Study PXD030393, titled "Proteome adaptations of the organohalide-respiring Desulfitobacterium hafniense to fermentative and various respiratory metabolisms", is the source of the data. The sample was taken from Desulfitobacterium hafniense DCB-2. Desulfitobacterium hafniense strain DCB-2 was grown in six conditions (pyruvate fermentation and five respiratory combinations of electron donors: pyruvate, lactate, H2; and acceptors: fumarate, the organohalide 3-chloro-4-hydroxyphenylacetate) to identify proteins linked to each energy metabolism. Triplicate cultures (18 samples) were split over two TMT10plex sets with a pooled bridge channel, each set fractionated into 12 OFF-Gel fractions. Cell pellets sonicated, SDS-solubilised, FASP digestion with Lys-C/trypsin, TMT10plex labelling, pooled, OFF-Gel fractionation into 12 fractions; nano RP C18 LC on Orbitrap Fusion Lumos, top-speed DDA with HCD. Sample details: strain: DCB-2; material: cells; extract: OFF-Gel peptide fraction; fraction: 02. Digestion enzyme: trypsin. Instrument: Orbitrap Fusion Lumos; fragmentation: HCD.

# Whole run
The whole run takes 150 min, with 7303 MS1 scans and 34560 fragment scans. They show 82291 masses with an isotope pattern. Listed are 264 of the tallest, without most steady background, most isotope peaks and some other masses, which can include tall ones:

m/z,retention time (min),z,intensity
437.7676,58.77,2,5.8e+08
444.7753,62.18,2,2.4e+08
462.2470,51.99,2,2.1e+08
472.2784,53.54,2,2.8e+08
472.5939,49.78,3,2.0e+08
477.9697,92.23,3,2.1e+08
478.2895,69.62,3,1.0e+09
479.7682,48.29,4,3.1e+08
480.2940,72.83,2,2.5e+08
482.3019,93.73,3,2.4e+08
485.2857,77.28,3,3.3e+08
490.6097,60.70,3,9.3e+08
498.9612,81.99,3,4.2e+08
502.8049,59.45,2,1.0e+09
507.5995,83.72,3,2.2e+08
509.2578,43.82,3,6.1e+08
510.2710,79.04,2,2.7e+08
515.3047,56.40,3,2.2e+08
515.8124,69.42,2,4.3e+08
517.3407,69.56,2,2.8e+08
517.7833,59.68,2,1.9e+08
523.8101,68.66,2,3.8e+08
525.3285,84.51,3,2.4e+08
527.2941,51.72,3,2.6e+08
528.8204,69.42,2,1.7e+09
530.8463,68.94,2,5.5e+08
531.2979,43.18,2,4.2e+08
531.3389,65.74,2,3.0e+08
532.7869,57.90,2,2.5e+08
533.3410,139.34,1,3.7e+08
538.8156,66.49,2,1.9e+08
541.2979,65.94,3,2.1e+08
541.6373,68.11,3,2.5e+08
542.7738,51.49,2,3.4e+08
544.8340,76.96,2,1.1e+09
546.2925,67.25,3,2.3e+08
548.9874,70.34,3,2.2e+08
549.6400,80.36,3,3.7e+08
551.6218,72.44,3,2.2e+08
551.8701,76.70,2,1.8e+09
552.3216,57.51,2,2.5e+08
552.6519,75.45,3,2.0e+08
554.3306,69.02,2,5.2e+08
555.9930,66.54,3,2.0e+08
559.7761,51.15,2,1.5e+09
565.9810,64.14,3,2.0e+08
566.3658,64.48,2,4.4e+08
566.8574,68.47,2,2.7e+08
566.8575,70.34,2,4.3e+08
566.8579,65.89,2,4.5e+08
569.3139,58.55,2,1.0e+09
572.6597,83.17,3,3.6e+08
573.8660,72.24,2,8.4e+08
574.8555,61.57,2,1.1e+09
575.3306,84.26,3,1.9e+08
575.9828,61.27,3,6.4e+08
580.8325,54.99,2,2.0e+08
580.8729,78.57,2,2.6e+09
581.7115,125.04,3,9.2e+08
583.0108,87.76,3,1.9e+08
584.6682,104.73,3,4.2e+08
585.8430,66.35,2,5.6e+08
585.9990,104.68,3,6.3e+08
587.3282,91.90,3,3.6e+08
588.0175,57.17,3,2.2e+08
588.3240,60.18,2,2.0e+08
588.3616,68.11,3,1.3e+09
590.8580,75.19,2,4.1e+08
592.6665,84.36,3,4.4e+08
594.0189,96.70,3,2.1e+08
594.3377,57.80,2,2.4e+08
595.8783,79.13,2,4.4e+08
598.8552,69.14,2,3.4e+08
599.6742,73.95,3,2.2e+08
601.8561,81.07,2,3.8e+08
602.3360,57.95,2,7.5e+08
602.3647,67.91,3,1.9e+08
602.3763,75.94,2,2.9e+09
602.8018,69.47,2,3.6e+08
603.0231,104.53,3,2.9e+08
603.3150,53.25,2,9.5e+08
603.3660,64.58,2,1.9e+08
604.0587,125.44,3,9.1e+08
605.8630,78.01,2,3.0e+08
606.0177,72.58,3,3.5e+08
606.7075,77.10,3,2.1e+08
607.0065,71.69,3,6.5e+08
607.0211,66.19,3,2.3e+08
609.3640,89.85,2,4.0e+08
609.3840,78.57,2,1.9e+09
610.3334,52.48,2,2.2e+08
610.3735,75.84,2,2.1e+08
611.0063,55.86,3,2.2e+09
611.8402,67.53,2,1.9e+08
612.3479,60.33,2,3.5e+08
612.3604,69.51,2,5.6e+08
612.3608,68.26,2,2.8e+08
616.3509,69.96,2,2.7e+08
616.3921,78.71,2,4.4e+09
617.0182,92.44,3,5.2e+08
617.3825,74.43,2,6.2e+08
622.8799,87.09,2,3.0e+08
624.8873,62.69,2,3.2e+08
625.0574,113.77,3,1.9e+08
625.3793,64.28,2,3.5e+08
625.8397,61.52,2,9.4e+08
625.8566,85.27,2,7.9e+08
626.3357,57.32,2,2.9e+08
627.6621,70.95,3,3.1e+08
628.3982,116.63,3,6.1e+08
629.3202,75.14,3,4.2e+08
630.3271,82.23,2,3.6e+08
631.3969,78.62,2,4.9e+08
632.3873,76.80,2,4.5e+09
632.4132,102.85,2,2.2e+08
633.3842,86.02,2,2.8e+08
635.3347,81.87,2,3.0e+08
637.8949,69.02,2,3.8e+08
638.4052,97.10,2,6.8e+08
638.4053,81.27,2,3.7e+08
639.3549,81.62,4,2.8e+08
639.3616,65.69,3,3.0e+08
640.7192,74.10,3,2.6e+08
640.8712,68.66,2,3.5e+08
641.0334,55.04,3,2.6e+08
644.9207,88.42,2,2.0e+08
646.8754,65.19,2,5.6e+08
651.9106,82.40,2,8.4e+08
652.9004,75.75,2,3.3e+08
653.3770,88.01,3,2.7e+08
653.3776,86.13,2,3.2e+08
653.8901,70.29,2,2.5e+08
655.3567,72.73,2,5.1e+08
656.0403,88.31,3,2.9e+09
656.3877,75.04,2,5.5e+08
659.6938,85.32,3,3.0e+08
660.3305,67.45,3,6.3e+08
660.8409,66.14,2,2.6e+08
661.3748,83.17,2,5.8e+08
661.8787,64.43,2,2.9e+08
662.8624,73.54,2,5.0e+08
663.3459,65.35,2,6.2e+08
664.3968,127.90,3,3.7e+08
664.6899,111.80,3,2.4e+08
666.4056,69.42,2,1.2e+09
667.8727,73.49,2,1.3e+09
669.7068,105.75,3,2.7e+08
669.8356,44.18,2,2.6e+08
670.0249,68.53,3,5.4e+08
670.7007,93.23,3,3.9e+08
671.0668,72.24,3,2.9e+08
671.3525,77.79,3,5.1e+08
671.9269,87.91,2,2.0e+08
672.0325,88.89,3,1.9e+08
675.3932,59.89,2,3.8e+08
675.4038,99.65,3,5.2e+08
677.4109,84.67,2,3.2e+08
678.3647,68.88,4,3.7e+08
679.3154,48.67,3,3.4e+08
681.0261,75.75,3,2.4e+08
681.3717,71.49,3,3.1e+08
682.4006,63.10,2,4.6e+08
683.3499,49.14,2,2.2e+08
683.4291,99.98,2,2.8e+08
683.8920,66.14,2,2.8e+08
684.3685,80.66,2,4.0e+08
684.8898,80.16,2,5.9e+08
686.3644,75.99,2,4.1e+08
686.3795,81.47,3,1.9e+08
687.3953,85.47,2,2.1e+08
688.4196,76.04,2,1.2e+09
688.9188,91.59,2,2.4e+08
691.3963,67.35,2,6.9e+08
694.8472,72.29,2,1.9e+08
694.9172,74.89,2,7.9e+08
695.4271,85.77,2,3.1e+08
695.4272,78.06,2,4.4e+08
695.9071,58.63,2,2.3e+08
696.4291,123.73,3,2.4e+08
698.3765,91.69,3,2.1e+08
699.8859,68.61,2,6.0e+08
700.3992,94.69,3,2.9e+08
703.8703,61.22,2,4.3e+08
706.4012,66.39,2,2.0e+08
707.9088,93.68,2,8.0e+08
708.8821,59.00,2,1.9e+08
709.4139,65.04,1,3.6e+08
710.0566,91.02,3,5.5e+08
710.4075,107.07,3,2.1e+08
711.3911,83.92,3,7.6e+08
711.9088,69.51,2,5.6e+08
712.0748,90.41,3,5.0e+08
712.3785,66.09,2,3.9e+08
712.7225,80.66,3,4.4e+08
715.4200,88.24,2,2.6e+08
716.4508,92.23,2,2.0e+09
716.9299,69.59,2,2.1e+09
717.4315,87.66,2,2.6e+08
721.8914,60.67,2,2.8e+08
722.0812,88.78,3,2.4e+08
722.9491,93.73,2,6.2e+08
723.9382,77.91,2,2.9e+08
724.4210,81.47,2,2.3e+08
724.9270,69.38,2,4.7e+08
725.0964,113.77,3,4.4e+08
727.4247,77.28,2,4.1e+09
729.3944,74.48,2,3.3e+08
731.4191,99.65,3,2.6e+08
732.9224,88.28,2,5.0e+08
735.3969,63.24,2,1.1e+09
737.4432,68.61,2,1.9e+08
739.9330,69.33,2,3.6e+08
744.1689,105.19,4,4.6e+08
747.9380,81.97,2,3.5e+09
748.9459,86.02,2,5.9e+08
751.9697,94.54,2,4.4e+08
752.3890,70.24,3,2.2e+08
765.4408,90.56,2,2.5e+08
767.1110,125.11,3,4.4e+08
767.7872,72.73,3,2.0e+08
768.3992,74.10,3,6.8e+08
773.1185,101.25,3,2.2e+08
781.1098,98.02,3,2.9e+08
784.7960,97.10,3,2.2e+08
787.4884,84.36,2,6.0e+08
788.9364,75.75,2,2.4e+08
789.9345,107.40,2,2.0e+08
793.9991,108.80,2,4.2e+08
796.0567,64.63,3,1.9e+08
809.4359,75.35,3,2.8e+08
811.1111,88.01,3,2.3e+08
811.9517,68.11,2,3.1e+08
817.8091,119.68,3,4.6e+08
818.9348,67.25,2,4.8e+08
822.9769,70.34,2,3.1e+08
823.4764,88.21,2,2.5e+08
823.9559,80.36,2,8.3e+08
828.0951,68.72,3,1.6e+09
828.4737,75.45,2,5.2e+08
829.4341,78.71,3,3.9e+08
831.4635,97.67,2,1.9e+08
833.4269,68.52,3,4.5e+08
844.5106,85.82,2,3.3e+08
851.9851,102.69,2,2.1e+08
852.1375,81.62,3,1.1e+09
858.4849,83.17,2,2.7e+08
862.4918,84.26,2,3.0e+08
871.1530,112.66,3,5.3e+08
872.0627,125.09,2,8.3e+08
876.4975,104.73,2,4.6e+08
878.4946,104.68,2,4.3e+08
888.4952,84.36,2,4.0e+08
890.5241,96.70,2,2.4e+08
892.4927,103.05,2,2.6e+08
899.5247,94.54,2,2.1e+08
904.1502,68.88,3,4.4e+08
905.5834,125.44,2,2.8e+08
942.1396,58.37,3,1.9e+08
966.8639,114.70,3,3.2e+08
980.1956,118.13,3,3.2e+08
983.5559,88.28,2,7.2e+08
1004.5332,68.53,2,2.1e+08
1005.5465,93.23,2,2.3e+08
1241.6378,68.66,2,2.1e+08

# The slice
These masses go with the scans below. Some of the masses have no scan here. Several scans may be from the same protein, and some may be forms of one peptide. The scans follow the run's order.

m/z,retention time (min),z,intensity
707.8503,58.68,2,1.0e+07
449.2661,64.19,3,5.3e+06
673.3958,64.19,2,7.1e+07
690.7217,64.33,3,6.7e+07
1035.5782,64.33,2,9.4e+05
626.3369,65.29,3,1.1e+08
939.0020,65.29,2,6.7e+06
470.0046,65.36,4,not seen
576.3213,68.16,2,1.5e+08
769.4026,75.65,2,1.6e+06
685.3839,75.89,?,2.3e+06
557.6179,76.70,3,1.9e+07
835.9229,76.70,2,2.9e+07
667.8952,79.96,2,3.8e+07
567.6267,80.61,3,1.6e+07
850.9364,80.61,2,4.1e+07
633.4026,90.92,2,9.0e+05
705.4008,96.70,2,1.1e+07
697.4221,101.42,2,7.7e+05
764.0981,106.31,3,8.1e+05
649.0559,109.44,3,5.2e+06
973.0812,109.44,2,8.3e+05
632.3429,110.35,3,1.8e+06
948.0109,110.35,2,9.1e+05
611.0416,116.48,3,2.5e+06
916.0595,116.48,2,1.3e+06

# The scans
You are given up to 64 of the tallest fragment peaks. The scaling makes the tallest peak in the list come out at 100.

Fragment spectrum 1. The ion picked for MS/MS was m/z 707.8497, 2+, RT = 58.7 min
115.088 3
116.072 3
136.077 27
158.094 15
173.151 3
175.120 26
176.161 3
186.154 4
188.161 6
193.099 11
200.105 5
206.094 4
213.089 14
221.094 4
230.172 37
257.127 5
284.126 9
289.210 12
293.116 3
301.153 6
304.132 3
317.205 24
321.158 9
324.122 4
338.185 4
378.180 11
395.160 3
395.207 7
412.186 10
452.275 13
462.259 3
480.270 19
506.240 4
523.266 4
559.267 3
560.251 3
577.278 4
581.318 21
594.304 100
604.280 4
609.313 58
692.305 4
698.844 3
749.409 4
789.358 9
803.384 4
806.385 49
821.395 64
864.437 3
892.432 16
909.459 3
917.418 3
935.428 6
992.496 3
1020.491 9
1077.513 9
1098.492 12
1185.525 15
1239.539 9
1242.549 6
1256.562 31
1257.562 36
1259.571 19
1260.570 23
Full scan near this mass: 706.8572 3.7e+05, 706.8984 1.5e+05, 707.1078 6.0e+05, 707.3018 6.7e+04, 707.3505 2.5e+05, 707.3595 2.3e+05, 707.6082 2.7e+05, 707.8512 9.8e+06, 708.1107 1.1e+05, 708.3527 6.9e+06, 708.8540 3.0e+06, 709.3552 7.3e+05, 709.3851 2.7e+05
Rank 1: (+229.16)-SYEPDAQGYR
How sure: confident
Protein: Chaperone protein HtpG (htpG, Q24VT7)
Peak annotations: imm(Y) (136.077); y1-NH3 (158.094); y1 (175.120); int. GY-CO (193.099); int. AQ (200.105); int. PD (213.089); int. GY (221.094); whole tag (230.172); int. AQG (257.127); int. PDA (284.126); a1 (289.210); int. YE (293.116); b1 (317.205); y2-NH3 (321.158); y2 (338.185); y3-NH3 (378.180); y3 (395.207); int. PDAQ (412.186); a2 (452.275); b2-H2O (462.259); b2 (480.270); y4-NH3 (506.240); y4 (523.266); y5-NH3 (577.278); a3 (581.318); y5 (594.304); b3 (609.313); y6-NH3 (692.305); parent-H2O²⁺ (698.844); y7-NH3 (789.358); b5-H2O (803.384); y7 (806.385); b5 (821.395); a6 (864.437); b6 (892.432); y8-H2O (917.418); y8 (935.428); a7 (992.496); b7 (1020.491); b8 (1077.513); y9 (1098.492)

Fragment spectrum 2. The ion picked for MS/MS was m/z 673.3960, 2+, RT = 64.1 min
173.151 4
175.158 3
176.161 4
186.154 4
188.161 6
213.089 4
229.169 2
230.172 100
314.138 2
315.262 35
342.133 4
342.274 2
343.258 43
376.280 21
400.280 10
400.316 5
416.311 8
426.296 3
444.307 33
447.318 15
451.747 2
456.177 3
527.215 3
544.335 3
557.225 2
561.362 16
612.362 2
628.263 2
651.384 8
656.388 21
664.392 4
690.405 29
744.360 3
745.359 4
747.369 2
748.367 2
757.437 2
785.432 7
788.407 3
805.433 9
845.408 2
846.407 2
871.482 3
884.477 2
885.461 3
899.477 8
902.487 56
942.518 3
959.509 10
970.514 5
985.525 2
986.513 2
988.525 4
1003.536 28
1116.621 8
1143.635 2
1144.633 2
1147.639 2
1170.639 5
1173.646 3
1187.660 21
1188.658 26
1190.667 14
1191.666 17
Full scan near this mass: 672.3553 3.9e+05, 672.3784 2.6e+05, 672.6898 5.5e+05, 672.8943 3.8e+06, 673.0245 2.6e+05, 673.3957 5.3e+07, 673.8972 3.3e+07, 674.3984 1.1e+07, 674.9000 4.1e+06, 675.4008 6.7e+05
Rank 1: (+229.16)-ITPDENAK(+229.16)
How sure: confident
Protein: Chaperone protein HtpG (htpG, Q24VT7)
Peak annotations: int. PD (213.089); whole tag (230.172); int. TPD (314.138); a1 (315.262); int. PDE (342.133); b1 (343.258); y1 (376.280); a2 (416.311); b2-H2O (426.296); b2 (444.307); y2 (447.318); y6²⁺ (451.747); int. PDEN (456.177); int. PDENA (527.215); y3-NH3 (544.335); y3 (561.362); b4 (656.388); parent-H2O²⁺ (664.392); y4 (690.405); a5 (757.437); b5 (785.432); y5-NH3 (788.407); y5 (805.433); a6 (871.482); y6-H2O (884.477); y6-NH3 (885.461); b6 (899.477); y6 (902.487); a7 (942.518); b7 (970.514); y7-H2O (985.525); y7-NH3 (986.513); y7 (1003.536)

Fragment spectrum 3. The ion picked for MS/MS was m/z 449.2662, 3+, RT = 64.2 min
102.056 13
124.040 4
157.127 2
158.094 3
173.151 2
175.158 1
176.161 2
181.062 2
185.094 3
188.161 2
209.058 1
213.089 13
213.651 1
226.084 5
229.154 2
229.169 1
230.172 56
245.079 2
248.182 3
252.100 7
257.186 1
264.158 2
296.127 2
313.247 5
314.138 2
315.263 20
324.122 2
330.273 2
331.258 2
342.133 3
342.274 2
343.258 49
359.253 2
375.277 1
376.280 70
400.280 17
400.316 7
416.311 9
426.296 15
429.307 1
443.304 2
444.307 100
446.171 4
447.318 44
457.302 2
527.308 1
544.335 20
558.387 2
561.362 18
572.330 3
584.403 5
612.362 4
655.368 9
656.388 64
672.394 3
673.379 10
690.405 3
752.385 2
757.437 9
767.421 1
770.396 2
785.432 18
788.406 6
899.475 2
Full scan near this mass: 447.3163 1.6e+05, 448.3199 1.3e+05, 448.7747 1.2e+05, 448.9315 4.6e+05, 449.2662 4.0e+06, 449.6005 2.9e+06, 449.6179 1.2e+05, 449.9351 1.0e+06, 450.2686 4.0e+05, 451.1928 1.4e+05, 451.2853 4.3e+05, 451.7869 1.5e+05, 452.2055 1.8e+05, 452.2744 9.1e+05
Same neutral mass as scan 2, in a different charge state and at about the same time. Shared peaks include scan 2's b2, b4, b5, b6, y1, y2, y3 and y4.
Rank 1: (+229.16)-ITPDENAK(+229.16)
How sure: confident
Protein: Chaperone protein HtpG (htpG, Q24VT7)
Peak annotations: imm(E) (102.056); int. PD-CO (185.094); int. PD (213.089); whole tag (230.172); int. DE (245.079); int. TPD-H2O (296.127); int. TPD (314.138); a1 (315.263); int. PDE-H2O (324.122); int. PDE (342.133); b1 (343.258); y1-NH3 (359.253); y1 (376.280); a2 (416.311); b2-H2O (426.296); y2-H2O (429.307); b2 (444.307); y2 (447.318); y3-NH3 (544.335); y3 (561.362); b4 (656.388); y4-H2O (672.394); y4-NH3 (673.379); y4 (690.405); a5 (757.437); b5-H2O (767.421); b5 (785.432); y5-NH3 (788.406); b6 (899.475)

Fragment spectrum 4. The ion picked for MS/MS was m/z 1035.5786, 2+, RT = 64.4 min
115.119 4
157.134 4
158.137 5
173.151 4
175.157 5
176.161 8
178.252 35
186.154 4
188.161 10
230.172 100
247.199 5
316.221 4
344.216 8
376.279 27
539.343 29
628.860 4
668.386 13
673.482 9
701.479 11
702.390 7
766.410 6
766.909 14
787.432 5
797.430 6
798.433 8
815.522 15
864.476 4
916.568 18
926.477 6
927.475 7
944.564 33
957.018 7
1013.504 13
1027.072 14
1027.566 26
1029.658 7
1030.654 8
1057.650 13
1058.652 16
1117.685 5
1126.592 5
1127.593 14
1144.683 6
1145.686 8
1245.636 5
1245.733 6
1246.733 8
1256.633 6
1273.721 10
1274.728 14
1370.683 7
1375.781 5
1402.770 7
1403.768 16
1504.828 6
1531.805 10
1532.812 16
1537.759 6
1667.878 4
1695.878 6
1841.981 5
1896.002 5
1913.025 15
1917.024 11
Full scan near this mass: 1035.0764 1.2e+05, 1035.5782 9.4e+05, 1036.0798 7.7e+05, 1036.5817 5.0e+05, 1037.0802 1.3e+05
Rank 1: (+229.16)-NK(+229.16)NEISEEEYK(+229.16)
How sure: confident
Protein: Chaperone protein HtpG (htpG, Q24VT7)
Peak annotations: whole tag (230.172); a1 (316.221); b1 (344.216); y1 (376.279); y2 (539.343); y3 (668.386); a2 (673.482); b2 (701.479); b9²⁺ (766.410); y4 (797.430); b3 (815.522); a4 (916.568); y5 (926.477); y5 M+1 (927.475); b4 (944.564); y6 (1013.504); parent-NH3²⁺ (1027.072); parent-NH3²⁺ M+1 (1027.566); a5 (1029.658); a5 M+1 (1030.654); b5 (1057.650); b5 M+1 (1058.652); y7 (1126.592); b6 (1144.683); b6 M+1 (1145.686); a7 (1245.733); a7 M+1 (1246.733); b7 (1273.721); b7 M+1 (1274.728); b8 (1402.770); b9 (1531.805); b9 M+1 (1532.812)

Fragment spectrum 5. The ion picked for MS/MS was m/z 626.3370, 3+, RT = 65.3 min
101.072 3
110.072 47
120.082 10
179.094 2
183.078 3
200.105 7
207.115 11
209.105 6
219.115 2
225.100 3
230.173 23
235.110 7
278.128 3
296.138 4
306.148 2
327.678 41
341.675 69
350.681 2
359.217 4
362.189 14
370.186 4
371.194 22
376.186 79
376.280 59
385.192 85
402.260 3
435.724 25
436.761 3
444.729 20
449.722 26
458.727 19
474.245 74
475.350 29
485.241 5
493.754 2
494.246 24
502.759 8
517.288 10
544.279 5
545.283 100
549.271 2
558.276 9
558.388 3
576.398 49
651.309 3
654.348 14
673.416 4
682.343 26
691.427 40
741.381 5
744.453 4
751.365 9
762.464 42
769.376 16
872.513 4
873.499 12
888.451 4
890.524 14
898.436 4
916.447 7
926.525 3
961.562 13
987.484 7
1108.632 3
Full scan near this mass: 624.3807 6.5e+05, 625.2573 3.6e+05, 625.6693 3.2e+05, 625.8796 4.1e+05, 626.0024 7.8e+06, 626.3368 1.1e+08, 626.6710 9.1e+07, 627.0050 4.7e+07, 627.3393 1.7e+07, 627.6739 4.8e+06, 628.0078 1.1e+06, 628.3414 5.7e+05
Rank 1: (+229.16)-EDAHSFAQADTVK(+229.16)
How sure: confident
Protein: Chaperone protein HtpG (htpG, Q24VT7)
Peak annotations: imm(Q) (101.072); imm(H) (110.072); imm(F) (120.082); int. AQ (200.105); int. SF-CO (207.115); int. AH (209.105); int. FA (219.115); int. HS (225.100); whole tag (230.173); int. SF (235.110); int. AHS-H2O (278.128); int. AHS (296.138); int. SFA (306.148); b4²⁺ (341.675); b1 (359.217); b5-H2O²⁺ (376.186); y1 (376.280); b5²⁺ (385.192); y6-H2O²⁺ (436.761); b6-H2O²⁺ (449.722); b6²⁺ (458.727); b2 (474.245); y2 (475.350); b7-H2O²⁺ (485.241); b7²⁺ (494.246); a3 (517.288); b3 (545.283); b8-H2O²⁺ (549.271); b8²⁺ (558.276); y3-H2O (558.388); y3 (576.398); b10²⁺ (651.309); a4 (654.348); y4-H2O (673.416); b4 (682.343); y4 (691.427); a5 (741.381); y5-H2O (744.453); b12²⁺ (751.365); y5 (762.464); b5 (769.376); y6-H2O (872.513); y6-NH3 (873.499); a6 (888.451); y6 (890.524); b6-H2O (898.436); b6 (916.447); y7 (961.562); b7 (987.484); y8 (1108.632)

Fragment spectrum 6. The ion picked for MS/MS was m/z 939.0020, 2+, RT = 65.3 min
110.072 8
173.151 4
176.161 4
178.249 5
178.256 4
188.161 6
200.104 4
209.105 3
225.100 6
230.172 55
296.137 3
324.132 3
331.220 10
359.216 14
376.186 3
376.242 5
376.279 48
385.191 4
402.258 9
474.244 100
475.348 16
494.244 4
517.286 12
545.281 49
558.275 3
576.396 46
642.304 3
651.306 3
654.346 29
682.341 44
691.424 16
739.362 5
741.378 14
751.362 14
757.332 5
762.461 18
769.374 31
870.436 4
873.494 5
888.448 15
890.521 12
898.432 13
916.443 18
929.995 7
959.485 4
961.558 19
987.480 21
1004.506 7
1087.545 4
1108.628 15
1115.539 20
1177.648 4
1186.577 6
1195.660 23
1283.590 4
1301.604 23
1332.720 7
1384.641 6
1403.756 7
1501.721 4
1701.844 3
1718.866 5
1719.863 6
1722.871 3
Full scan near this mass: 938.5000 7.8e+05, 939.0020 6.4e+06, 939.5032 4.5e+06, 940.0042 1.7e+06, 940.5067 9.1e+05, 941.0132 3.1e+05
Same neutral mass as scan 5, at another charge and at about the same time. The peaks in common include scan 5's y1, y2, y3, y4, y5, y6, y7 and y8.
Rank 1: (+229.16)-EDAHSFAQADTVK(+229.16)
How sure: confident
Protein: Chaperone protein HtpG (htpG, Q24VT7)
Peak annotations: imm(H) (110.072); int. AQ (200.104); int. AH (209.105); int. HS (225.100); whole tag (230.172); int. AHS (296.137); int. DAH (324.132); a1 (331.220); b1 (359.216); y1 (376.279); b2 (474.244); y2 (475.348); b7²⁺ (494.244); a3 (517.286); b3 (545.281); b8²⁺ (558.275); y3 (576.396); b10-H2O²⁺ (642.304); b10²⁺ (651.306); a4 (654.346); b4 (682.341); y4 (691.424); a5 (741.378); b12²⁺ (751.362); y5 (762.461); b5 (769.374); y6-NH3 (873.494); a6 (888.448); y6 (890.521); b6-H2O (898.432); b6 (916.443); parent-H2O²⁺ (929.995); a7 (959.485); y7 (961.558); b7 (987.480); a8 (1087.545); y8 (1108.628); b8 (1115.539); y9-H2O (1177.648); b9 (1186.577); y9 (1195.660); b10-H2O (1283.590); b10 (1301.604); y10 (1332.720); b11-H2O (1384.641); y11 (1403.756); b12 (1501.721)

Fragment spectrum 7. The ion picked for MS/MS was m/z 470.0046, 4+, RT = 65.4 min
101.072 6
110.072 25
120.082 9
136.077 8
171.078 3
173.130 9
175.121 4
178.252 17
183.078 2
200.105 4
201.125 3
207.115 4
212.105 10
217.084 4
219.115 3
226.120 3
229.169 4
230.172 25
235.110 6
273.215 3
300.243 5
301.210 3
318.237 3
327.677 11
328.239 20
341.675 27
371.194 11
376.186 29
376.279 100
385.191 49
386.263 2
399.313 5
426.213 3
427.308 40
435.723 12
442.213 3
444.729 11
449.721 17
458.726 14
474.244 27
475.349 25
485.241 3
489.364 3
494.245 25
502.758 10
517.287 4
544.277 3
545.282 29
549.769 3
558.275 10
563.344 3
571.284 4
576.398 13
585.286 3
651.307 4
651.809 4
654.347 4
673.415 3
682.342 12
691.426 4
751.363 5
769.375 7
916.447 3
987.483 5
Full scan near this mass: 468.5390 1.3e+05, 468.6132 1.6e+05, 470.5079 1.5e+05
Same neutral mass as scan 5, at another charge and at about the same time. The peaks in common include scan 5's b7²⁺, b8²⁺, b10²⁺, b12²⁺, y1, y2, y3 and y4.
Rank 1: (+229.16)-EDAHSFAQADTVK(+229.16)
How sure: confident
Protein: Chaperone protein HtpG (htpG, Q24VT7)
Peak annotations: imm(Q) (101.072); imm(H) (110.072); imm(F) (120.082); int. TV-CO (173.130); int. AQ (200.105); int. TV (201.125); int. SF-CO (207.115); int. DT (217.084); int. FA (219.115); whole tag (230.172); int. SF (235.110); b4²⁺ (341.675); b5-H2O²⁺ (376.186); y1 (376.279); b5²⁺ (385.191); b6-H2O²⁺ (449.721); b6²⁺ (458.726); b2 (474.244); y2 (475.349); b7-H2O²⁺ (485.241); b7²⁺ (494.245); a3 (517.287); b3 (545.282); b8²⁺ (558.275); y3 (576.398); b9-NH3²⁺ (585.286); b10²⁺ (651.307); b10²⁺ M+1 (651.809); a4 (654.347); y4-H2O (673.415); b4 (682.342); y4 (691.426); b12²⁺ (751.363); b5 (769.375); b6 (916.447); b7 (987.483)

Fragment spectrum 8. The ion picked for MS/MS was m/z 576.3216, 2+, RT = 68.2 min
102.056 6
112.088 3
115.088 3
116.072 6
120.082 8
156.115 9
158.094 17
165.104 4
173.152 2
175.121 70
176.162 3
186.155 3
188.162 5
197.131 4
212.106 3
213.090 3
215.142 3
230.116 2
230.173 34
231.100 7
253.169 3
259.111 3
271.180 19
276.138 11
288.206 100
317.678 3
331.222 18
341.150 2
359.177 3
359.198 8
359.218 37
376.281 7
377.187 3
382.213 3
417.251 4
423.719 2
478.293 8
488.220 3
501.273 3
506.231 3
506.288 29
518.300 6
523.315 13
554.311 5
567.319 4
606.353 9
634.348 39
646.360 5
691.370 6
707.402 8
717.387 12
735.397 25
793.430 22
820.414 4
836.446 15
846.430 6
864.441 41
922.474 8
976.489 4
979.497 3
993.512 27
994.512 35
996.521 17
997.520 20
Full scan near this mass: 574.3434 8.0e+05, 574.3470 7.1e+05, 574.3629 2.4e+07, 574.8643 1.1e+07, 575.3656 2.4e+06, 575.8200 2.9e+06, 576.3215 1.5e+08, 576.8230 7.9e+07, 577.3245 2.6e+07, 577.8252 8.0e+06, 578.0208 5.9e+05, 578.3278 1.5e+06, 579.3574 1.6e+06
Rank 1: (+229.16)-EFQTEIR
How sure: confident
Protein: Chaperone protein HtpG (htpG, Q24VT7)
Peak annotations: imm(E) (102.056); imm(R-NH3) (112.088); imm(F) (120.082); y1-NH3 (158.094); y1 (175.121); int. QT-H2O (212.106); int. TE-H2O (213.090); int. QT (230.116); whole tag (230.173); int. TE (231.100); y2-NH3 (271.180); int. FQ (276.138); y2 (288.206); a1 (331.222); int. FQT-H2O (359.177); b1 (359.218); int. FQT (377.187); y3 (417.251); a2 (478.293); y4-NH3 (501.273); int. FQTE (506.231); b2 (506.288); y4 (518.300); parent-H2O²⁺ (567.319); a3 (606.353); b3 (634.348); y5 (646.360); a4 (707.402); b4-H2O (717.387); b4 (735.397); y6 (793.430); a5 (836.446); b5-H2O (846.430); b5 (864.441)

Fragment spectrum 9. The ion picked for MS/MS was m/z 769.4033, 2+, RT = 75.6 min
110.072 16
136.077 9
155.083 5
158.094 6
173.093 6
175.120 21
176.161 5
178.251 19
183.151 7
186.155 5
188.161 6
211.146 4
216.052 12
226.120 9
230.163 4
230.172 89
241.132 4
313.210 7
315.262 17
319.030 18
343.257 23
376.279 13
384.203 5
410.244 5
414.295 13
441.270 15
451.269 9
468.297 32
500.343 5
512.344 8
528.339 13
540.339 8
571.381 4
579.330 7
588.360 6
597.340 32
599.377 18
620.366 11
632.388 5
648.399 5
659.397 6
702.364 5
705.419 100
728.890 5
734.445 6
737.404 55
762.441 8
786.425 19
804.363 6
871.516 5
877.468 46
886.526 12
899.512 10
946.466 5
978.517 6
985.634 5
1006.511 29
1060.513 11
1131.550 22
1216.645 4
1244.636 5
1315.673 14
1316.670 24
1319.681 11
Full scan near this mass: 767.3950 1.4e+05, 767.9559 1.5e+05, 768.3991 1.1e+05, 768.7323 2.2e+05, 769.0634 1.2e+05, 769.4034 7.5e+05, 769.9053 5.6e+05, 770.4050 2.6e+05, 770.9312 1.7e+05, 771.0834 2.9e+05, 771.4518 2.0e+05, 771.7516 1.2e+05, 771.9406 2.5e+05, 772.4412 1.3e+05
Rank 1: (+229.16)-IANAYDEPLM(+15.99)R
How sure: fairly confident
Protein: Chaperone protein HtpG (htpG, Q24VT7)
Peak annotations: imm(Y) (136.077); y1-NH3 (158.094); y1 (175.120); whole tag (230.172); a1 (315.262); b1 (343.257); b2 (414.295); y4-CH4SO (468.297); a3 (500.343); b3 (528.339); a4 (571.381); y5-CH4SO (597.340); b4 (599.377); a5 (734.445); parent-CH4SO²⁺ (737.404); b5 (762.441); b6 (877.468); y8-CH4SO (946.466); a7 (978.517); b7 (1006.511); y9-CH4SO (1060.513); y10-CH4SO (1131.550); b9 (1216.645)

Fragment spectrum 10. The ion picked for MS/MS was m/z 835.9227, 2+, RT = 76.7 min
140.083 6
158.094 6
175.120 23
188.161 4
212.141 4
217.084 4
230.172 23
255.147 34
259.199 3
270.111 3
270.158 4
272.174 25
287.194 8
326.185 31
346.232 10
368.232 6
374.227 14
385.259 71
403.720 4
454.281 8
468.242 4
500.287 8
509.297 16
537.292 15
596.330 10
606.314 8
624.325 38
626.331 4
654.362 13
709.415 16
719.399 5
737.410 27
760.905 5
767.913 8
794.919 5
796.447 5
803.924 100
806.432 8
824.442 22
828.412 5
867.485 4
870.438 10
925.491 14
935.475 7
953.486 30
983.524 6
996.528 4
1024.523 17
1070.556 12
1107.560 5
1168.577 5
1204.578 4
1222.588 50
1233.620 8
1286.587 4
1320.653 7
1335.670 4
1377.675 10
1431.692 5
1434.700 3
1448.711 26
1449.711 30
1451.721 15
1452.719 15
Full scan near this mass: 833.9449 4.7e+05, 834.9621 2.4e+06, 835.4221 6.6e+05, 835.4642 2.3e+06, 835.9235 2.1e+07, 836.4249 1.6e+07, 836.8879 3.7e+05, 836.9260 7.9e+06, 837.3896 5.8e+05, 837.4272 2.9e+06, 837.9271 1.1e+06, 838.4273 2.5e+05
Rank 1: (+229.16)-GSYSISEAM(+15.99)DLPR
How sure: confident
Protein: a variant or close relative of Chaperone protein HtpG (htpG, Q24VT7)
Peak annotations: y1-NH3 (158.094); y1 (175.120); int. SE (217.084); whole tag (230.172); y2-NH3 (255.147); a1 (259.199); y2 (272.174); b1 (287.194); a2 (346.232); y3-NH3 (368.232); b2 (374.227); y3 (385.259); y4 (500.287); a3 (509.297); b3 (537.292); a4 (596.330); b4-H2O (606.314); b4 (624.325); y6-CH4SO (654.362); a5 (709.415); b5-H2O (719.399); b5 (737.410); a6 (796.447); parent-CH4SO²⁺ (803.924); b6-H2O (806.432); b6 (824.442); y8-CH4SO (870.438); a7 (925.491); b7-H2O (935.475); b7 (953.486); y9-CH4SO (983.524); a8 (996.528); b8 (1024.523); y10-CH4SO (1070.556); b9-CH4SO (1107.560); b10-CH4SO (1222.588); y11-CH4SO (1233.620); b10 (1286.587); y12-CH4SO (1320.653); b11-CH4SO (1335.670)

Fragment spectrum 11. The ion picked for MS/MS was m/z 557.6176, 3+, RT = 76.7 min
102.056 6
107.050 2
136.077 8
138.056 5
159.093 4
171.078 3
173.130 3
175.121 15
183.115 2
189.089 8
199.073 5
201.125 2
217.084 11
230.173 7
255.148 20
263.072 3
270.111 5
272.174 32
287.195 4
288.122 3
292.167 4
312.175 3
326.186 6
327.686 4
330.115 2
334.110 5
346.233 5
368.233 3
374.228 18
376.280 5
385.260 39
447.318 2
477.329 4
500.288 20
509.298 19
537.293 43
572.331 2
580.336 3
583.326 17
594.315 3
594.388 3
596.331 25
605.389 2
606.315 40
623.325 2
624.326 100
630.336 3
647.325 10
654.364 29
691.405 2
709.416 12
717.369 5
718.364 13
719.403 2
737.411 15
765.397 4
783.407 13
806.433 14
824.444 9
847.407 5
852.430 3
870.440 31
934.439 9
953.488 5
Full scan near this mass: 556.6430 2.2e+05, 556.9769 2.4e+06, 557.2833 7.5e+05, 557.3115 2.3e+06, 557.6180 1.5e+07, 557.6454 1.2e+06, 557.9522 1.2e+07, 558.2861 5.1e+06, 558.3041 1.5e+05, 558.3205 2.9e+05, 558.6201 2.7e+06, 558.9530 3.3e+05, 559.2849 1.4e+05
The same neutral mass as scan 10, in a different charge state and at about the same time. Shared peaks include that scan's b4, b5, b6, b7, y1, y2, y3 and y4.
Rank 1: (+229.16)-GSYSISEAM(+15.99)DLPR
How sure: confident
Protein: a variant or close relative of Chaperone protein HtpG (htpG, Q24VT7)
Peak annotations: imm(E) (102.056); imm(Y) (136.077); int. SI-CO (173.130); y1 (175.121); int. SI-H2O (183.115); int. SE-CO (189.089); int. SE-H2O (199.073); int. SI (201.125); int. SE (217.084); whole tag (230.173); y2-NH3 (255.148); int. M(+15.99)D (263.072); int. SEA-H2O (270.111); y2 (272.174); b1 (287.195); int. SEA (288.122); int. AM(+15.99)D (334.110); a2 (346.233); y3-NH3 (368.233); b2 (374.228); y3 (385.260); y4 (500.288); a3 (509.298); b3 (537.293); y5-CH4SO (583.326); a4 (596.331); b4-H2O (606.315); b4 (624.326); y5 (647.325); y6-CH4SO (654.364); a5 (709.416); y6 (718.364); b5-H2O (719.403); b5 (737.411); y7-CH4SO (783.407); b6-H2O (806.433); b6 (824.444); y7 (847.407); y8-CH4SO (870.440); y8 (934.439); b7 (953.488)

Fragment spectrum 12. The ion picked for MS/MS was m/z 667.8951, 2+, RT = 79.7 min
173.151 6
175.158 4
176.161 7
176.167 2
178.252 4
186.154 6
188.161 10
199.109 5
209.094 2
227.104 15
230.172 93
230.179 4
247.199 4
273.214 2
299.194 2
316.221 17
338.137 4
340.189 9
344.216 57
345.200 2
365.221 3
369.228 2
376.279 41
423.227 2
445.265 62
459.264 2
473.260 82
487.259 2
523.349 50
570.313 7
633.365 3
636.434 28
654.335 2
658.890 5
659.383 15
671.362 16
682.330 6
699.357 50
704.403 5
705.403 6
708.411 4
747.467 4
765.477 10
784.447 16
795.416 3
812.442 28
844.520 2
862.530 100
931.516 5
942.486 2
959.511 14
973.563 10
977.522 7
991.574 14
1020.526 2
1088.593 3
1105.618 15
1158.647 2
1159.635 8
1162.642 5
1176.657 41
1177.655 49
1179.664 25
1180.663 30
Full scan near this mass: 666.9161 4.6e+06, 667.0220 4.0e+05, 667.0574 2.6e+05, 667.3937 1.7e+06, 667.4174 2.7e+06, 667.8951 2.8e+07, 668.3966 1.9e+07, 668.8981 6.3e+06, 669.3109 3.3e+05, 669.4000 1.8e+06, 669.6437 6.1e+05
Rank 1: (+229.16)-NEPEIFK(+229.16)
How sure: confident
Protein: Chaperone protein HtpG (htpG, Q24VT7)
Peak annotations: int. EP-CO (199.109); int. EP-H2O (209.094); int. EP (227.104); whole tag (230.172); a1 (316.221); int. PEI (340.189); b1 (344.216); y1 (376.279); a2 (445.265); b2 (473.260); int. PEIF (487.259); y2 (523.349); b3 (570.313); y3 (636.434); parent-H2O²⁺ (658.890); parent-NH3²⁺ (659.383); a4 (671.362); b4-NH3 (682.330); b4 (699.357); y4-H2O (747.467); y4 (765.477); a5 (784.447); b5-NH3 (795.416); b5 (812.442); y5-H2O (844.520); y5 (862.530); a6 (931.516); b6-NH3 (942.486); b6 (959.511); y6-H2O (973.563); y6 (991.574)

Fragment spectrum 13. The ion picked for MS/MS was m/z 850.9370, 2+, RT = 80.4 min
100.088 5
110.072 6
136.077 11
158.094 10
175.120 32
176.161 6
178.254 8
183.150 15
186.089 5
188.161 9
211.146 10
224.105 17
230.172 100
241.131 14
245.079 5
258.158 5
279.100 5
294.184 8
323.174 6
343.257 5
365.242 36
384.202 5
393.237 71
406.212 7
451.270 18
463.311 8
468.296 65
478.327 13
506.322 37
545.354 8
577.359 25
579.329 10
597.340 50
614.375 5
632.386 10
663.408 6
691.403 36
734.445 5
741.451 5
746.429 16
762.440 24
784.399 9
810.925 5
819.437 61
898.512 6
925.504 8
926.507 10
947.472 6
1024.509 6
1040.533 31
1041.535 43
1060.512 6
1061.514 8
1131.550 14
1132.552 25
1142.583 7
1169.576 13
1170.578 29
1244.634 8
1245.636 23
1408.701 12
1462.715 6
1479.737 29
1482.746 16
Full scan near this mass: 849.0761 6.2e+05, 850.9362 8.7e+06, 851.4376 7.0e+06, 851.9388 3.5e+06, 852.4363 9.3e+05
Relative to scan 9, this peptide measures about 163.07 Da heavier. Recurring here: that scan's y1. Shifted by that mass: scan 9's b1 to 506.322 (b2 here), b2 to 577.359 (b3 here), b3 to 691.403 (b4 here), b4 to 762.440 (b5 here), b5 to 925.504 (b6 here).
Rank 1: (+229.16)-YIANAYDEPLM(+15.99)R
How sure: confident
Protein: Chaperone protein HtpG (htpG, Q24VT7)
Peak annotations: imm(Y) (136.077); y1-NH3 (158.094); y1 (175.120); whole tag (230.172); y2-CH4SO (258.158); a1 (365.242); b1 (393.237); y4-CH4SO (468.296); a2 (478.327); b2 (506.322); b3 (577.359); y5-CH4SO (597.340); a4 (663.408); b4 (691.403); a5 (734.445); b5 (762.440); b6 (925.504); b7 (1040.533); y9-CH4SO (1060.512); y9-CH4SO M+1 (1061.514); y10-CH4SO (1131.550); b8 (1169.576); y11-CH4SO (1244.634)

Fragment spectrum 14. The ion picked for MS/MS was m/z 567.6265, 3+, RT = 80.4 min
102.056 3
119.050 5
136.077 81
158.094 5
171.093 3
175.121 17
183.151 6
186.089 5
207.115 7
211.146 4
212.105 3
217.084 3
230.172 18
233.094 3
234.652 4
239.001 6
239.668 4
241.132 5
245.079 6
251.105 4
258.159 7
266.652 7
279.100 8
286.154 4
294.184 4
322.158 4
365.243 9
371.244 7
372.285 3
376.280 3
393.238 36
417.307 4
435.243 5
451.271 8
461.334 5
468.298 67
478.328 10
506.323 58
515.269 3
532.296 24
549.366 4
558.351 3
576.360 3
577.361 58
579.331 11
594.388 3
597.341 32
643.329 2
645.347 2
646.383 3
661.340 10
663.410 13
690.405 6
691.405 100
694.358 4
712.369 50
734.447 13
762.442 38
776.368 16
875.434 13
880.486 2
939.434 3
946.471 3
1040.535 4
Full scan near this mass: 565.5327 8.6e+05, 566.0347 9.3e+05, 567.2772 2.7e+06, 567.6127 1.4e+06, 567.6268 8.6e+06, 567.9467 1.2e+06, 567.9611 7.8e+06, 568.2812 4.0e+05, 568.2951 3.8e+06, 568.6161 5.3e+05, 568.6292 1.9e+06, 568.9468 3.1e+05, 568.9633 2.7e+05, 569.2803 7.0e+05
Same neutral mass as scan 13, at another charge and at about the same time. The peaks in common include scan 13's b1, b2, b3, b4, b5, b7 and y1.
Rank 1: (+229.16)-YIANAYDEPLM(+15.99)R
How sure: confident
Protein: Chaperone protein HtpG (htpG, Q24VT7)
Peak annotations: imm(E) (102.056); imm(Y) (136.077); y1-NH3 (158.094); y1 (175.121); int. PL-CO (183.151); int. AN (186.089); int. PL (211.146); int. DE-CO (217.084); whole tag (230.172); y4-CH4SO²⁺ (234.652); int. DE (245.079); int. YD-CO (251.105); y2-CH4SO (258.159); y4²⁺ (266.652); int. YD (279.100); y2 (322.158); a1 (365.243); y3-CH4SO (371.244); b1 (393.238); y3 (435.243); y4-CH4SO (468.298); a2 (478.328); b2 (506.323); y4-NH3 (515.269); y4 (532.296); a3 (549.366); b3 (577.361); y5-CH4SO (597.341); y5-H2O (643.329); y5 (661.340); a4 (663.410); b4 (691.405); y6-CH4SO (712.369); a5 (734.447); b5 (762.442); y6 (776.368); y7-CH4SO (875.434); y7 (939.434); y8-CH4SO (946.471); b7 (1040.535)

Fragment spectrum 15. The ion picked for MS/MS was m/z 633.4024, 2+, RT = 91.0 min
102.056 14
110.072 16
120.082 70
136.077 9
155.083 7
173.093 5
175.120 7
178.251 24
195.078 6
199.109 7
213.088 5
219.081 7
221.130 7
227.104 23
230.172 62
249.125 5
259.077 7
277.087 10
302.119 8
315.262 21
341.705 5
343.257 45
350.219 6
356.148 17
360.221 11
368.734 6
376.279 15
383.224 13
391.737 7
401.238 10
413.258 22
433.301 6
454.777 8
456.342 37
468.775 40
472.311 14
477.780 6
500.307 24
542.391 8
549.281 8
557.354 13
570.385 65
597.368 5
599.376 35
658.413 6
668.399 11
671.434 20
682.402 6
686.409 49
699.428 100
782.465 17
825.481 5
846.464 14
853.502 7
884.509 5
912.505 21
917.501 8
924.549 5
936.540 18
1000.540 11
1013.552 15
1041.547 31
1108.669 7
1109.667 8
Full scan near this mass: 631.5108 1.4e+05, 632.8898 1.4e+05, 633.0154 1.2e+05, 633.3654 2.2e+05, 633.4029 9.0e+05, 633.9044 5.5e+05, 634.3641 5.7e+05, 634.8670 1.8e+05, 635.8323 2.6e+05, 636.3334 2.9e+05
Rank 1: (+229.16)-LVDIYGK(+229.16)
How sure: tentative
Protein: RNA-binding protein (Dhaf_1331, B8G269), if the peptide is right
Peak annotations: imm(Y) (136.077); whole tag (230.172); a1 (315.262); b1 (343.257); y1 (376.279); y2 (433.301); b3 (557.354)

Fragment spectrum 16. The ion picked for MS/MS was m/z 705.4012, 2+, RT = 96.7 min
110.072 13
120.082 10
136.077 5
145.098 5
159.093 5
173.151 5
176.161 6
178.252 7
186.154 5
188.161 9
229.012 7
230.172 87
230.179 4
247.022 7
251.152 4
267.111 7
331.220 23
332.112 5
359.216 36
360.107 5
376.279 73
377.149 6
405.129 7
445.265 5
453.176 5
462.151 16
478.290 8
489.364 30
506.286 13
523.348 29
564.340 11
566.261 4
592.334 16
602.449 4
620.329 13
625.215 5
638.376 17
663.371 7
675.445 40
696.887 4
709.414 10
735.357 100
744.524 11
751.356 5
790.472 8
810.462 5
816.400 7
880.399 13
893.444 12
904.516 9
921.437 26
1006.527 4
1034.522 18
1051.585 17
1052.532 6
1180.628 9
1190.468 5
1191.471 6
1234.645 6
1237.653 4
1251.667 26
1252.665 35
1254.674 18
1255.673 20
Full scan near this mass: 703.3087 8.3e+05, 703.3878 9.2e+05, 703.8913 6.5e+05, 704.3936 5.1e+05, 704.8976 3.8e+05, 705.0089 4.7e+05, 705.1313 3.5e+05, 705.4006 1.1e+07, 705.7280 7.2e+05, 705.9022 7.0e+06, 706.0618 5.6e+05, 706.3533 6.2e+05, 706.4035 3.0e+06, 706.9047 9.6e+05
Rank 1: (+229.16)-EFNDWLK(+229.16)
How sure: confident
Protein: Chaperone protein HtpG (htpG, Q24VT7)
Peak annotations: imm(F) (120.082); imm(W) (159.093); whole tag (230.172); a1 (331.220); b1 (359.216); y1 (376.279); int. FND (377.149); a2 (478.290); y2 (489.364); b2 (506.286); a3 (592.334); b3 (620.329); y3 (675.445); parent-NH3²⁺ (696.887); b4 (735.357); y4 (790.472); a5 (893.444); y5 (904.516); b5 (921.437); a6 (1006.527); b6 (1034.522); y6 (1051.585)

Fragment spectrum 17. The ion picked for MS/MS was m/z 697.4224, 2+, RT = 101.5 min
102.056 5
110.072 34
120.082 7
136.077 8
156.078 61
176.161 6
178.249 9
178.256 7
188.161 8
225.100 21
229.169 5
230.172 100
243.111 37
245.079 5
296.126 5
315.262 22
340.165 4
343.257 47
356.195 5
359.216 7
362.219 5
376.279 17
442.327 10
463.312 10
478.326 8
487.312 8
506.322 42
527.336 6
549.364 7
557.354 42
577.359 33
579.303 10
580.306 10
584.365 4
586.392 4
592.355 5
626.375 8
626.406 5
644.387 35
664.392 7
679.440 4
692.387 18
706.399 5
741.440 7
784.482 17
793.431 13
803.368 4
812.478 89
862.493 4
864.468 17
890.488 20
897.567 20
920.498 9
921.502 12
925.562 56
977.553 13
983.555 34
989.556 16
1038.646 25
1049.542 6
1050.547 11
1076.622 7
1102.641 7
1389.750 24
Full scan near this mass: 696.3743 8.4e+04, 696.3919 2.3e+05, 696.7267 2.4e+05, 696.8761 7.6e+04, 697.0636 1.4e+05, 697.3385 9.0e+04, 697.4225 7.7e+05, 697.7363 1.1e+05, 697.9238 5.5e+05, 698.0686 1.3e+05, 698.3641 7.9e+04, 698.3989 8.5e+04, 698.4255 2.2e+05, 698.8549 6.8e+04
Rank 1: (+229.16)-LVDSPAIILSH
How sure: confident
Protein: Chaperone protein HtpG (htpG, Q24VT7)
Peak annotations: imm(H) (110.072); y1 (156.078); y2-H2O (225.100); whole tag (230.172); y2 (243.111); a1 (315.262); b1 (343.257); y3 (356.195); b2 (442.327); b3 (557.354); b4-H2O (626.375); b4 (644.387); b5 (741.440); a6 (784.482); b6 (812.478); a7 (897.567); b7 (925.562); b8 (1038.646)

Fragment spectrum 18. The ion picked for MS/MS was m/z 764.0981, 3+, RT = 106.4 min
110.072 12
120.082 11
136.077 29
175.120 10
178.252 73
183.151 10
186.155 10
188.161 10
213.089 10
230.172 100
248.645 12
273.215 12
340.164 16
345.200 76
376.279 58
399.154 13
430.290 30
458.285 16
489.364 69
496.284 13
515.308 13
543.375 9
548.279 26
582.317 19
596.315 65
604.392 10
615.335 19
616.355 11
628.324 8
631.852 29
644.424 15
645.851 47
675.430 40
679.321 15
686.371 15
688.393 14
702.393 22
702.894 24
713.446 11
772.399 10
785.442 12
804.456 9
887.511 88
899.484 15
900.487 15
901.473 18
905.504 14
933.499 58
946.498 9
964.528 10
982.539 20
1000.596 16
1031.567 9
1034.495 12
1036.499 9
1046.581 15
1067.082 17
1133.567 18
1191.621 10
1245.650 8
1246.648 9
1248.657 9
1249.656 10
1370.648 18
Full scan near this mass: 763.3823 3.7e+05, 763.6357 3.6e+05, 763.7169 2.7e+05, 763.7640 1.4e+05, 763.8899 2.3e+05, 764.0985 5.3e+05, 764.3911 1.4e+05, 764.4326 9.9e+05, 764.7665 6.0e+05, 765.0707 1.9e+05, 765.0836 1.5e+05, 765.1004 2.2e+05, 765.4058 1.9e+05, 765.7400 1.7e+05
Rank 1: no peptide assigned

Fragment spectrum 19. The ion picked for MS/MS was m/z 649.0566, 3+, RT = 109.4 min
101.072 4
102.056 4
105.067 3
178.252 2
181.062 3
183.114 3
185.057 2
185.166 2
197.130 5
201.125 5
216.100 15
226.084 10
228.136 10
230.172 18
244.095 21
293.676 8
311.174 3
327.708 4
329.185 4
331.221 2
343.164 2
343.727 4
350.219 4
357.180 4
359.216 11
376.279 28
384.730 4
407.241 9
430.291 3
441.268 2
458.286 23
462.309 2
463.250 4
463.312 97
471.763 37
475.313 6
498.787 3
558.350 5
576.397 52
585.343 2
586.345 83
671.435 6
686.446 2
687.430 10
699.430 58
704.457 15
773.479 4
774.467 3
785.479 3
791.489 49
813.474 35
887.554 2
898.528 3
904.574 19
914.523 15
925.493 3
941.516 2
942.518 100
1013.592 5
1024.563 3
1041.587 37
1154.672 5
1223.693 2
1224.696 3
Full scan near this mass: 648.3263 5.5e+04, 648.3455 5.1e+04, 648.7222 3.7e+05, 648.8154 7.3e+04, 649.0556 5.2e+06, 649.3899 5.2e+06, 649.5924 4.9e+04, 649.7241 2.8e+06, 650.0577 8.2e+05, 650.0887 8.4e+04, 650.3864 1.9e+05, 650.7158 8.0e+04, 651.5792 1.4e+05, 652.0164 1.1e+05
Rank 1: (+229.16)-EVQINEVISQLSK(+229.16)
How sure: confident
Protein: GTP diphosphokinase (Dhaf_3609, B8FQT9)
Peak annotations: imm(Q) (101.072); imm(E) (102.056); int. IS-H2O (183.114); int. IS (201.125); int. SQ (216.100); int. NE-H2O (226.084); int. VQ (228.136); whole tag (230.172); int. NE (244.095); int. ISQ-H2O (311.174); int. ISQ (329.185); a1 (331.221); int. NEV (343.164); y4-H2O²⁺ (343.727); int. INE (357.180); b1 (359.216); y1 (376.279); a2 (430.291); b2 (458.286); y2 (463.312); a3 (558.350); y3 (576.397); b3 (586.345); a4 (671.435); y4-H2O (686.446); y4-NH3 (687.430); b4 (699.430); y4 (704.457); y5-H2O (773.479); y5-NH3 (774.467); a5 (785.479); y5 (791.489); b5 (813.474); y6-NH3 (887.554); y6 (904.574); a6 (914.523); b6-NH3 (925.493); b6 (942.518); a7 (1013.592); b7-NH3 (1024.563); b7 (1041.587); b8 (1154.672); b9-H2O (1223.693); b9-H2O M+1 (1224.696)

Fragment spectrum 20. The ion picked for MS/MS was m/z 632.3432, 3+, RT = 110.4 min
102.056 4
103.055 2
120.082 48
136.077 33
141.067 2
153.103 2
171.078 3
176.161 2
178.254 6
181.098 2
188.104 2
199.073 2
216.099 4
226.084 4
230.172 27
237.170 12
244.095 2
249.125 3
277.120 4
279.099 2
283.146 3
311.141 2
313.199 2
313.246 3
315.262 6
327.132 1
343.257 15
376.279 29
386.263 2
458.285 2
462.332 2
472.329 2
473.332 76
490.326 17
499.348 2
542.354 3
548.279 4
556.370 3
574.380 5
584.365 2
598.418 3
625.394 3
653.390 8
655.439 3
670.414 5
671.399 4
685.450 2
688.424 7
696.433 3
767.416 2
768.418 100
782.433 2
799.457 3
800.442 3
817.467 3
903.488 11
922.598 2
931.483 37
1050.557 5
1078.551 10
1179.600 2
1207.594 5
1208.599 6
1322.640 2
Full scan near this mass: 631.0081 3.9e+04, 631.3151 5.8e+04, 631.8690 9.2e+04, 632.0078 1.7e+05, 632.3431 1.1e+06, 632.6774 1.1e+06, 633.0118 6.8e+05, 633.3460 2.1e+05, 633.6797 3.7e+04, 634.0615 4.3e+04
Rank 1: (+229.16)-LFYDYFENTPK(+229.16)
How sure: confident
Protein: Uncharacterized protein (Dhaf_3807, B8FRR3)
Peak annotations: imm(E) (102.056); imm(F) (120.082); imm(Y) (136.077); int. NT-CO (188.104); int. NT (216.099); int. EN-H2O (226.084); whole tag (230.172); y2²⁺ (237.170); int. EN (244.095); int. FE-CO (249.125); int. FE (277.120); int. YD (279.099); int. FY-CO (283.146); int. FY (311.141); a1 (315.262); b1 (343.257); y1 (376.279); a2 (462.332); y2 (473.332); b2 (490.326); y3-H2O (556.370); y3 (574.380); a3 (625.394); b3 (653.390); y4-H2O (670.414); y4-NH3 (671.399); y4 (688.424); b4 (768.418); y5-H2O (799.457); y5-NH3 (800.442); y5 (817.467); a5 (903.488); b5 (931.483); a6 (1050.557); b6 (1078.551); a7 (1179.600); b7 (1207.594); b7 M+1 (1208.599)

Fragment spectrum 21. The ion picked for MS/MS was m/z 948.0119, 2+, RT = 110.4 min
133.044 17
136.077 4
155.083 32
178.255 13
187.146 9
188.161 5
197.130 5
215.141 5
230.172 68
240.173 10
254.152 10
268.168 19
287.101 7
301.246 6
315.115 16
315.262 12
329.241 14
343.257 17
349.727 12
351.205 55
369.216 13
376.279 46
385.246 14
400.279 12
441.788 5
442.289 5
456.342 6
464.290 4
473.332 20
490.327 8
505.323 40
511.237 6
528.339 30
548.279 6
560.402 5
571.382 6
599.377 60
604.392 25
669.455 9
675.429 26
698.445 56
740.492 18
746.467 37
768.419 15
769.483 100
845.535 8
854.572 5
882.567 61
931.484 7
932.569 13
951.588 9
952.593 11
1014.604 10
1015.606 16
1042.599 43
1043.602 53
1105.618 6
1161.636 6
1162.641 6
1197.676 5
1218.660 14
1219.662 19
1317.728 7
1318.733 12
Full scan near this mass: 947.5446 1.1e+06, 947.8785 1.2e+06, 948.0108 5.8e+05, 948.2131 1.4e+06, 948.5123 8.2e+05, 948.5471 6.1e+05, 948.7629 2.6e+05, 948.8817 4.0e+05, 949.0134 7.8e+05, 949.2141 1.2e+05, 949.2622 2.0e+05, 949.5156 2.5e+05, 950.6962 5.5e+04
Same neutral mass as scan 20, in a different charge state and at about the same time. Shared peaks include scan 20's b1, b2, b4, b5, y1 and y2.
Rank 1: (+229.16)-LFYDYFENTPK(+229.16)
How sure: fairly confident
Protein: Uncharacterized protein (Dhaf_3807, B8FRR3)
Peak annotations: imm(Y) (136.077); whole tag (230.172); a1 (315.262); b1 (343.257); y1 (376.279); y2 (473.332); b2 (490.327); b4 (768.419); b5 (931.484)
Likely interfering peptide: (+229.16)-VAQAVALC(+57.02)PGLTIVGGGDSVAAVEK(+229.16) (3+, m/z 947.55): b2 (400.279); y2 (505.323); b3 (528.339); b4 (599.377); y3 (604.392); y4 (675.429); b5 (698.445); y5 (746.467); b6 (769.483); y6 (845.535); b7 (882.567); y7 (932.569); b8 (1042.599); y10 (1161.636); y11 (1218.660); y12 (1317.728)

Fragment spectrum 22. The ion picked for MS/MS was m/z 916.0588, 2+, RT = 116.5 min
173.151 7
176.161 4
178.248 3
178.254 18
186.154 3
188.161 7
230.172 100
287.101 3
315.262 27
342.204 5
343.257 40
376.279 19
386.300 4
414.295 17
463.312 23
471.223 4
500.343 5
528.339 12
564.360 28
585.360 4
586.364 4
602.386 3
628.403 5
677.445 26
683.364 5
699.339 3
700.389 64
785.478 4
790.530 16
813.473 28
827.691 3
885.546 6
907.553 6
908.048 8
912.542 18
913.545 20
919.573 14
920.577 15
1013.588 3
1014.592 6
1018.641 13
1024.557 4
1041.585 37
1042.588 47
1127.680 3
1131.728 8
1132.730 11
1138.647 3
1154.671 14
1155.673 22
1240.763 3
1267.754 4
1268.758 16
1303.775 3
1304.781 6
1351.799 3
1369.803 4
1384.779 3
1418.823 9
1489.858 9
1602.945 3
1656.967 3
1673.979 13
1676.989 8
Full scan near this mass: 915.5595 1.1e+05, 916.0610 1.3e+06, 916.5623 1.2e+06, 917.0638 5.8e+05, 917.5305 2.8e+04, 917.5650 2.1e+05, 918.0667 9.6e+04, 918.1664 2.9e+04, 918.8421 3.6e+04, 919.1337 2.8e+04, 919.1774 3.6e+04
Rank 1: (+229.16)-LANGDIVEILTSK(+229.16)
How sure: confident
Protein: GTP diphosphokinase (Dhaf_3609, B8FQT9)
Peak annotations: whole tag (230.172); int. NGD (287.101); a1 (315.262); int. IVE (342.204); b1 (343.257); y1 (376.279); a2 (386.300); b2 (414.295); y2 (463.312); a3 (500.343); b3 (528.339); y3 (564.360); b4 (585.360); y4 (677.445); b5-NH3 (683.364); b5 (700.389); a6 (785.478); y5 (790.530); b6 (813.473); parent-NH3²⁺ (907.553); parent-NH3²⁺ M+1 (908.048); b7 (912.542); b7 M+1 (913.545); y6 (919.573); y6 M+1 (920.577); a8 (1013.588); y7 (1018.641); b8-NH3 (1024.557); b8 (1041.585); b8 M+1 (1042.588); y8 (1131.728); y8 M+1 (1132.730); b9 (1154.671); b10 (1267.754); y10 (1303.775)

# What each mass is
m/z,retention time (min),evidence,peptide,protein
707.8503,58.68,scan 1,(+229.16)-SYEPDAQGYR,htpG
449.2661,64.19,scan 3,(+229.16)-ITPDENAK(+229.16),htpG
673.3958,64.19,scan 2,(+229.16)-ITPDENAK(+229.16),htpG
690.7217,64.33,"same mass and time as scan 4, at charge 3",(+229.16)-NK(+229.16)NEISEEEYK(+229.16),htpG
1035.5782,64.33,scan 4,(+229.16)-NK(+229.16)NEISEEEYK(+229.16),htpG
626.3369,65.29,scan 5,(+229.16)-EDAHSFAQADTVK(+229.16),htpG
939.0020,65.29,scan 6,(+229.16)-EDAHSFAQADTVK(+229.16),htpG
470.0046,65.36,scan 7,(+229.16)-EDAHSFAQADTVK(+229.16),htpG
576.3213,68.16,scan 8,(+229.16)-EFQTEIR,htpG
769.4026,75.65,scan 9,(+229.16)-IANAYDEPLM(+15.99)R,htpG
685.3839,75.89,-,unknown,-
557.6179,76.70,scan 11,(+229.16)-GSYSISEAM(+15.99)DLPR,a variant or close relative of htpG
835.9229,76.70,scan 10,(+229.16)-GSYSISEAM(+15.99)DLPR,a variant or close relative of htpG
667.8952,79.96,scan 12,(+229.16)-NEPEIFK(+229.16),htpG
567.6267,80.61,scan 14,(+229.16)-YIANAYDEPLM(+15.99)R,htpG
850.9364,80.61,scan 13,(+229.16)-YIANAYDEPLM(+15.99)R,htpG
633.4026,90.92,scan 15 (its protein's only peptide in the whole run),(+229.16)-LVDIYGK(+229.16) (only a guess),"RNA-binding protein (B8G269), if the peptide is right (rests on one peptide)"
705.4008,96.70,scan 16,(+229.16)-EFNDWLK(+229.16),htpG
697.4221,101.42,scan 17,(+229.16)-LVDSPAIILSH,htpG
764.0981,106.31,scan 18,unknown,-
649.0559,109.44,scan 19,(+229.16)-EVQINEVISQLSK(+229.16),GTP diphosphokinase (B8FQT9)
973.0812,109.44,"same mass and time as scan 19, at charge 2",(+229.16)-EVQINEVISQLSK(+229.16),GTP diphosphokinase (B8FQT9)
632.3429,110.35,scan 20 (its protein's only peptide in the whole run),(+229.16)-LFYDYFENTPK(+229.16),Uncharacterized protein (B8FRR3) (rests on one peptide)
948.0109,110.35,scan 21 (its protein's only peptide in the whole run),(+229.16)-LFYDYFENTPK(+229.16),Uncharacterized protein (B8FRR3) (rests on one peptide)
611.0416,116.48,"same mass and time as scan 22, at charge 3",(+229.16)-LANGDIVEILTSK(+229.16),GTP diphosphokinase (B8FQT9)
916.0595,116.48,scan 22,(+229.16)-LANGDIVEILTSK(+229.16),GTP diphosphokinase (B8FQT9)

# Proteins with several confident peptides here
- Scans 1, 2, 3, 4, 5, 6, 7, 8, 9, 10, 11, 12, 13, 14, 16 and 17: 11 peptides of Chaperone protein HtpG (htpG, Q24VT7) or of its close relatives.
- Scans 19 and 22: 2 peptides of GTP diphosphokinase (Dhaf_3609, B8FQT9). These scans cover residues 208-220 and 436-448 of its 726 residues.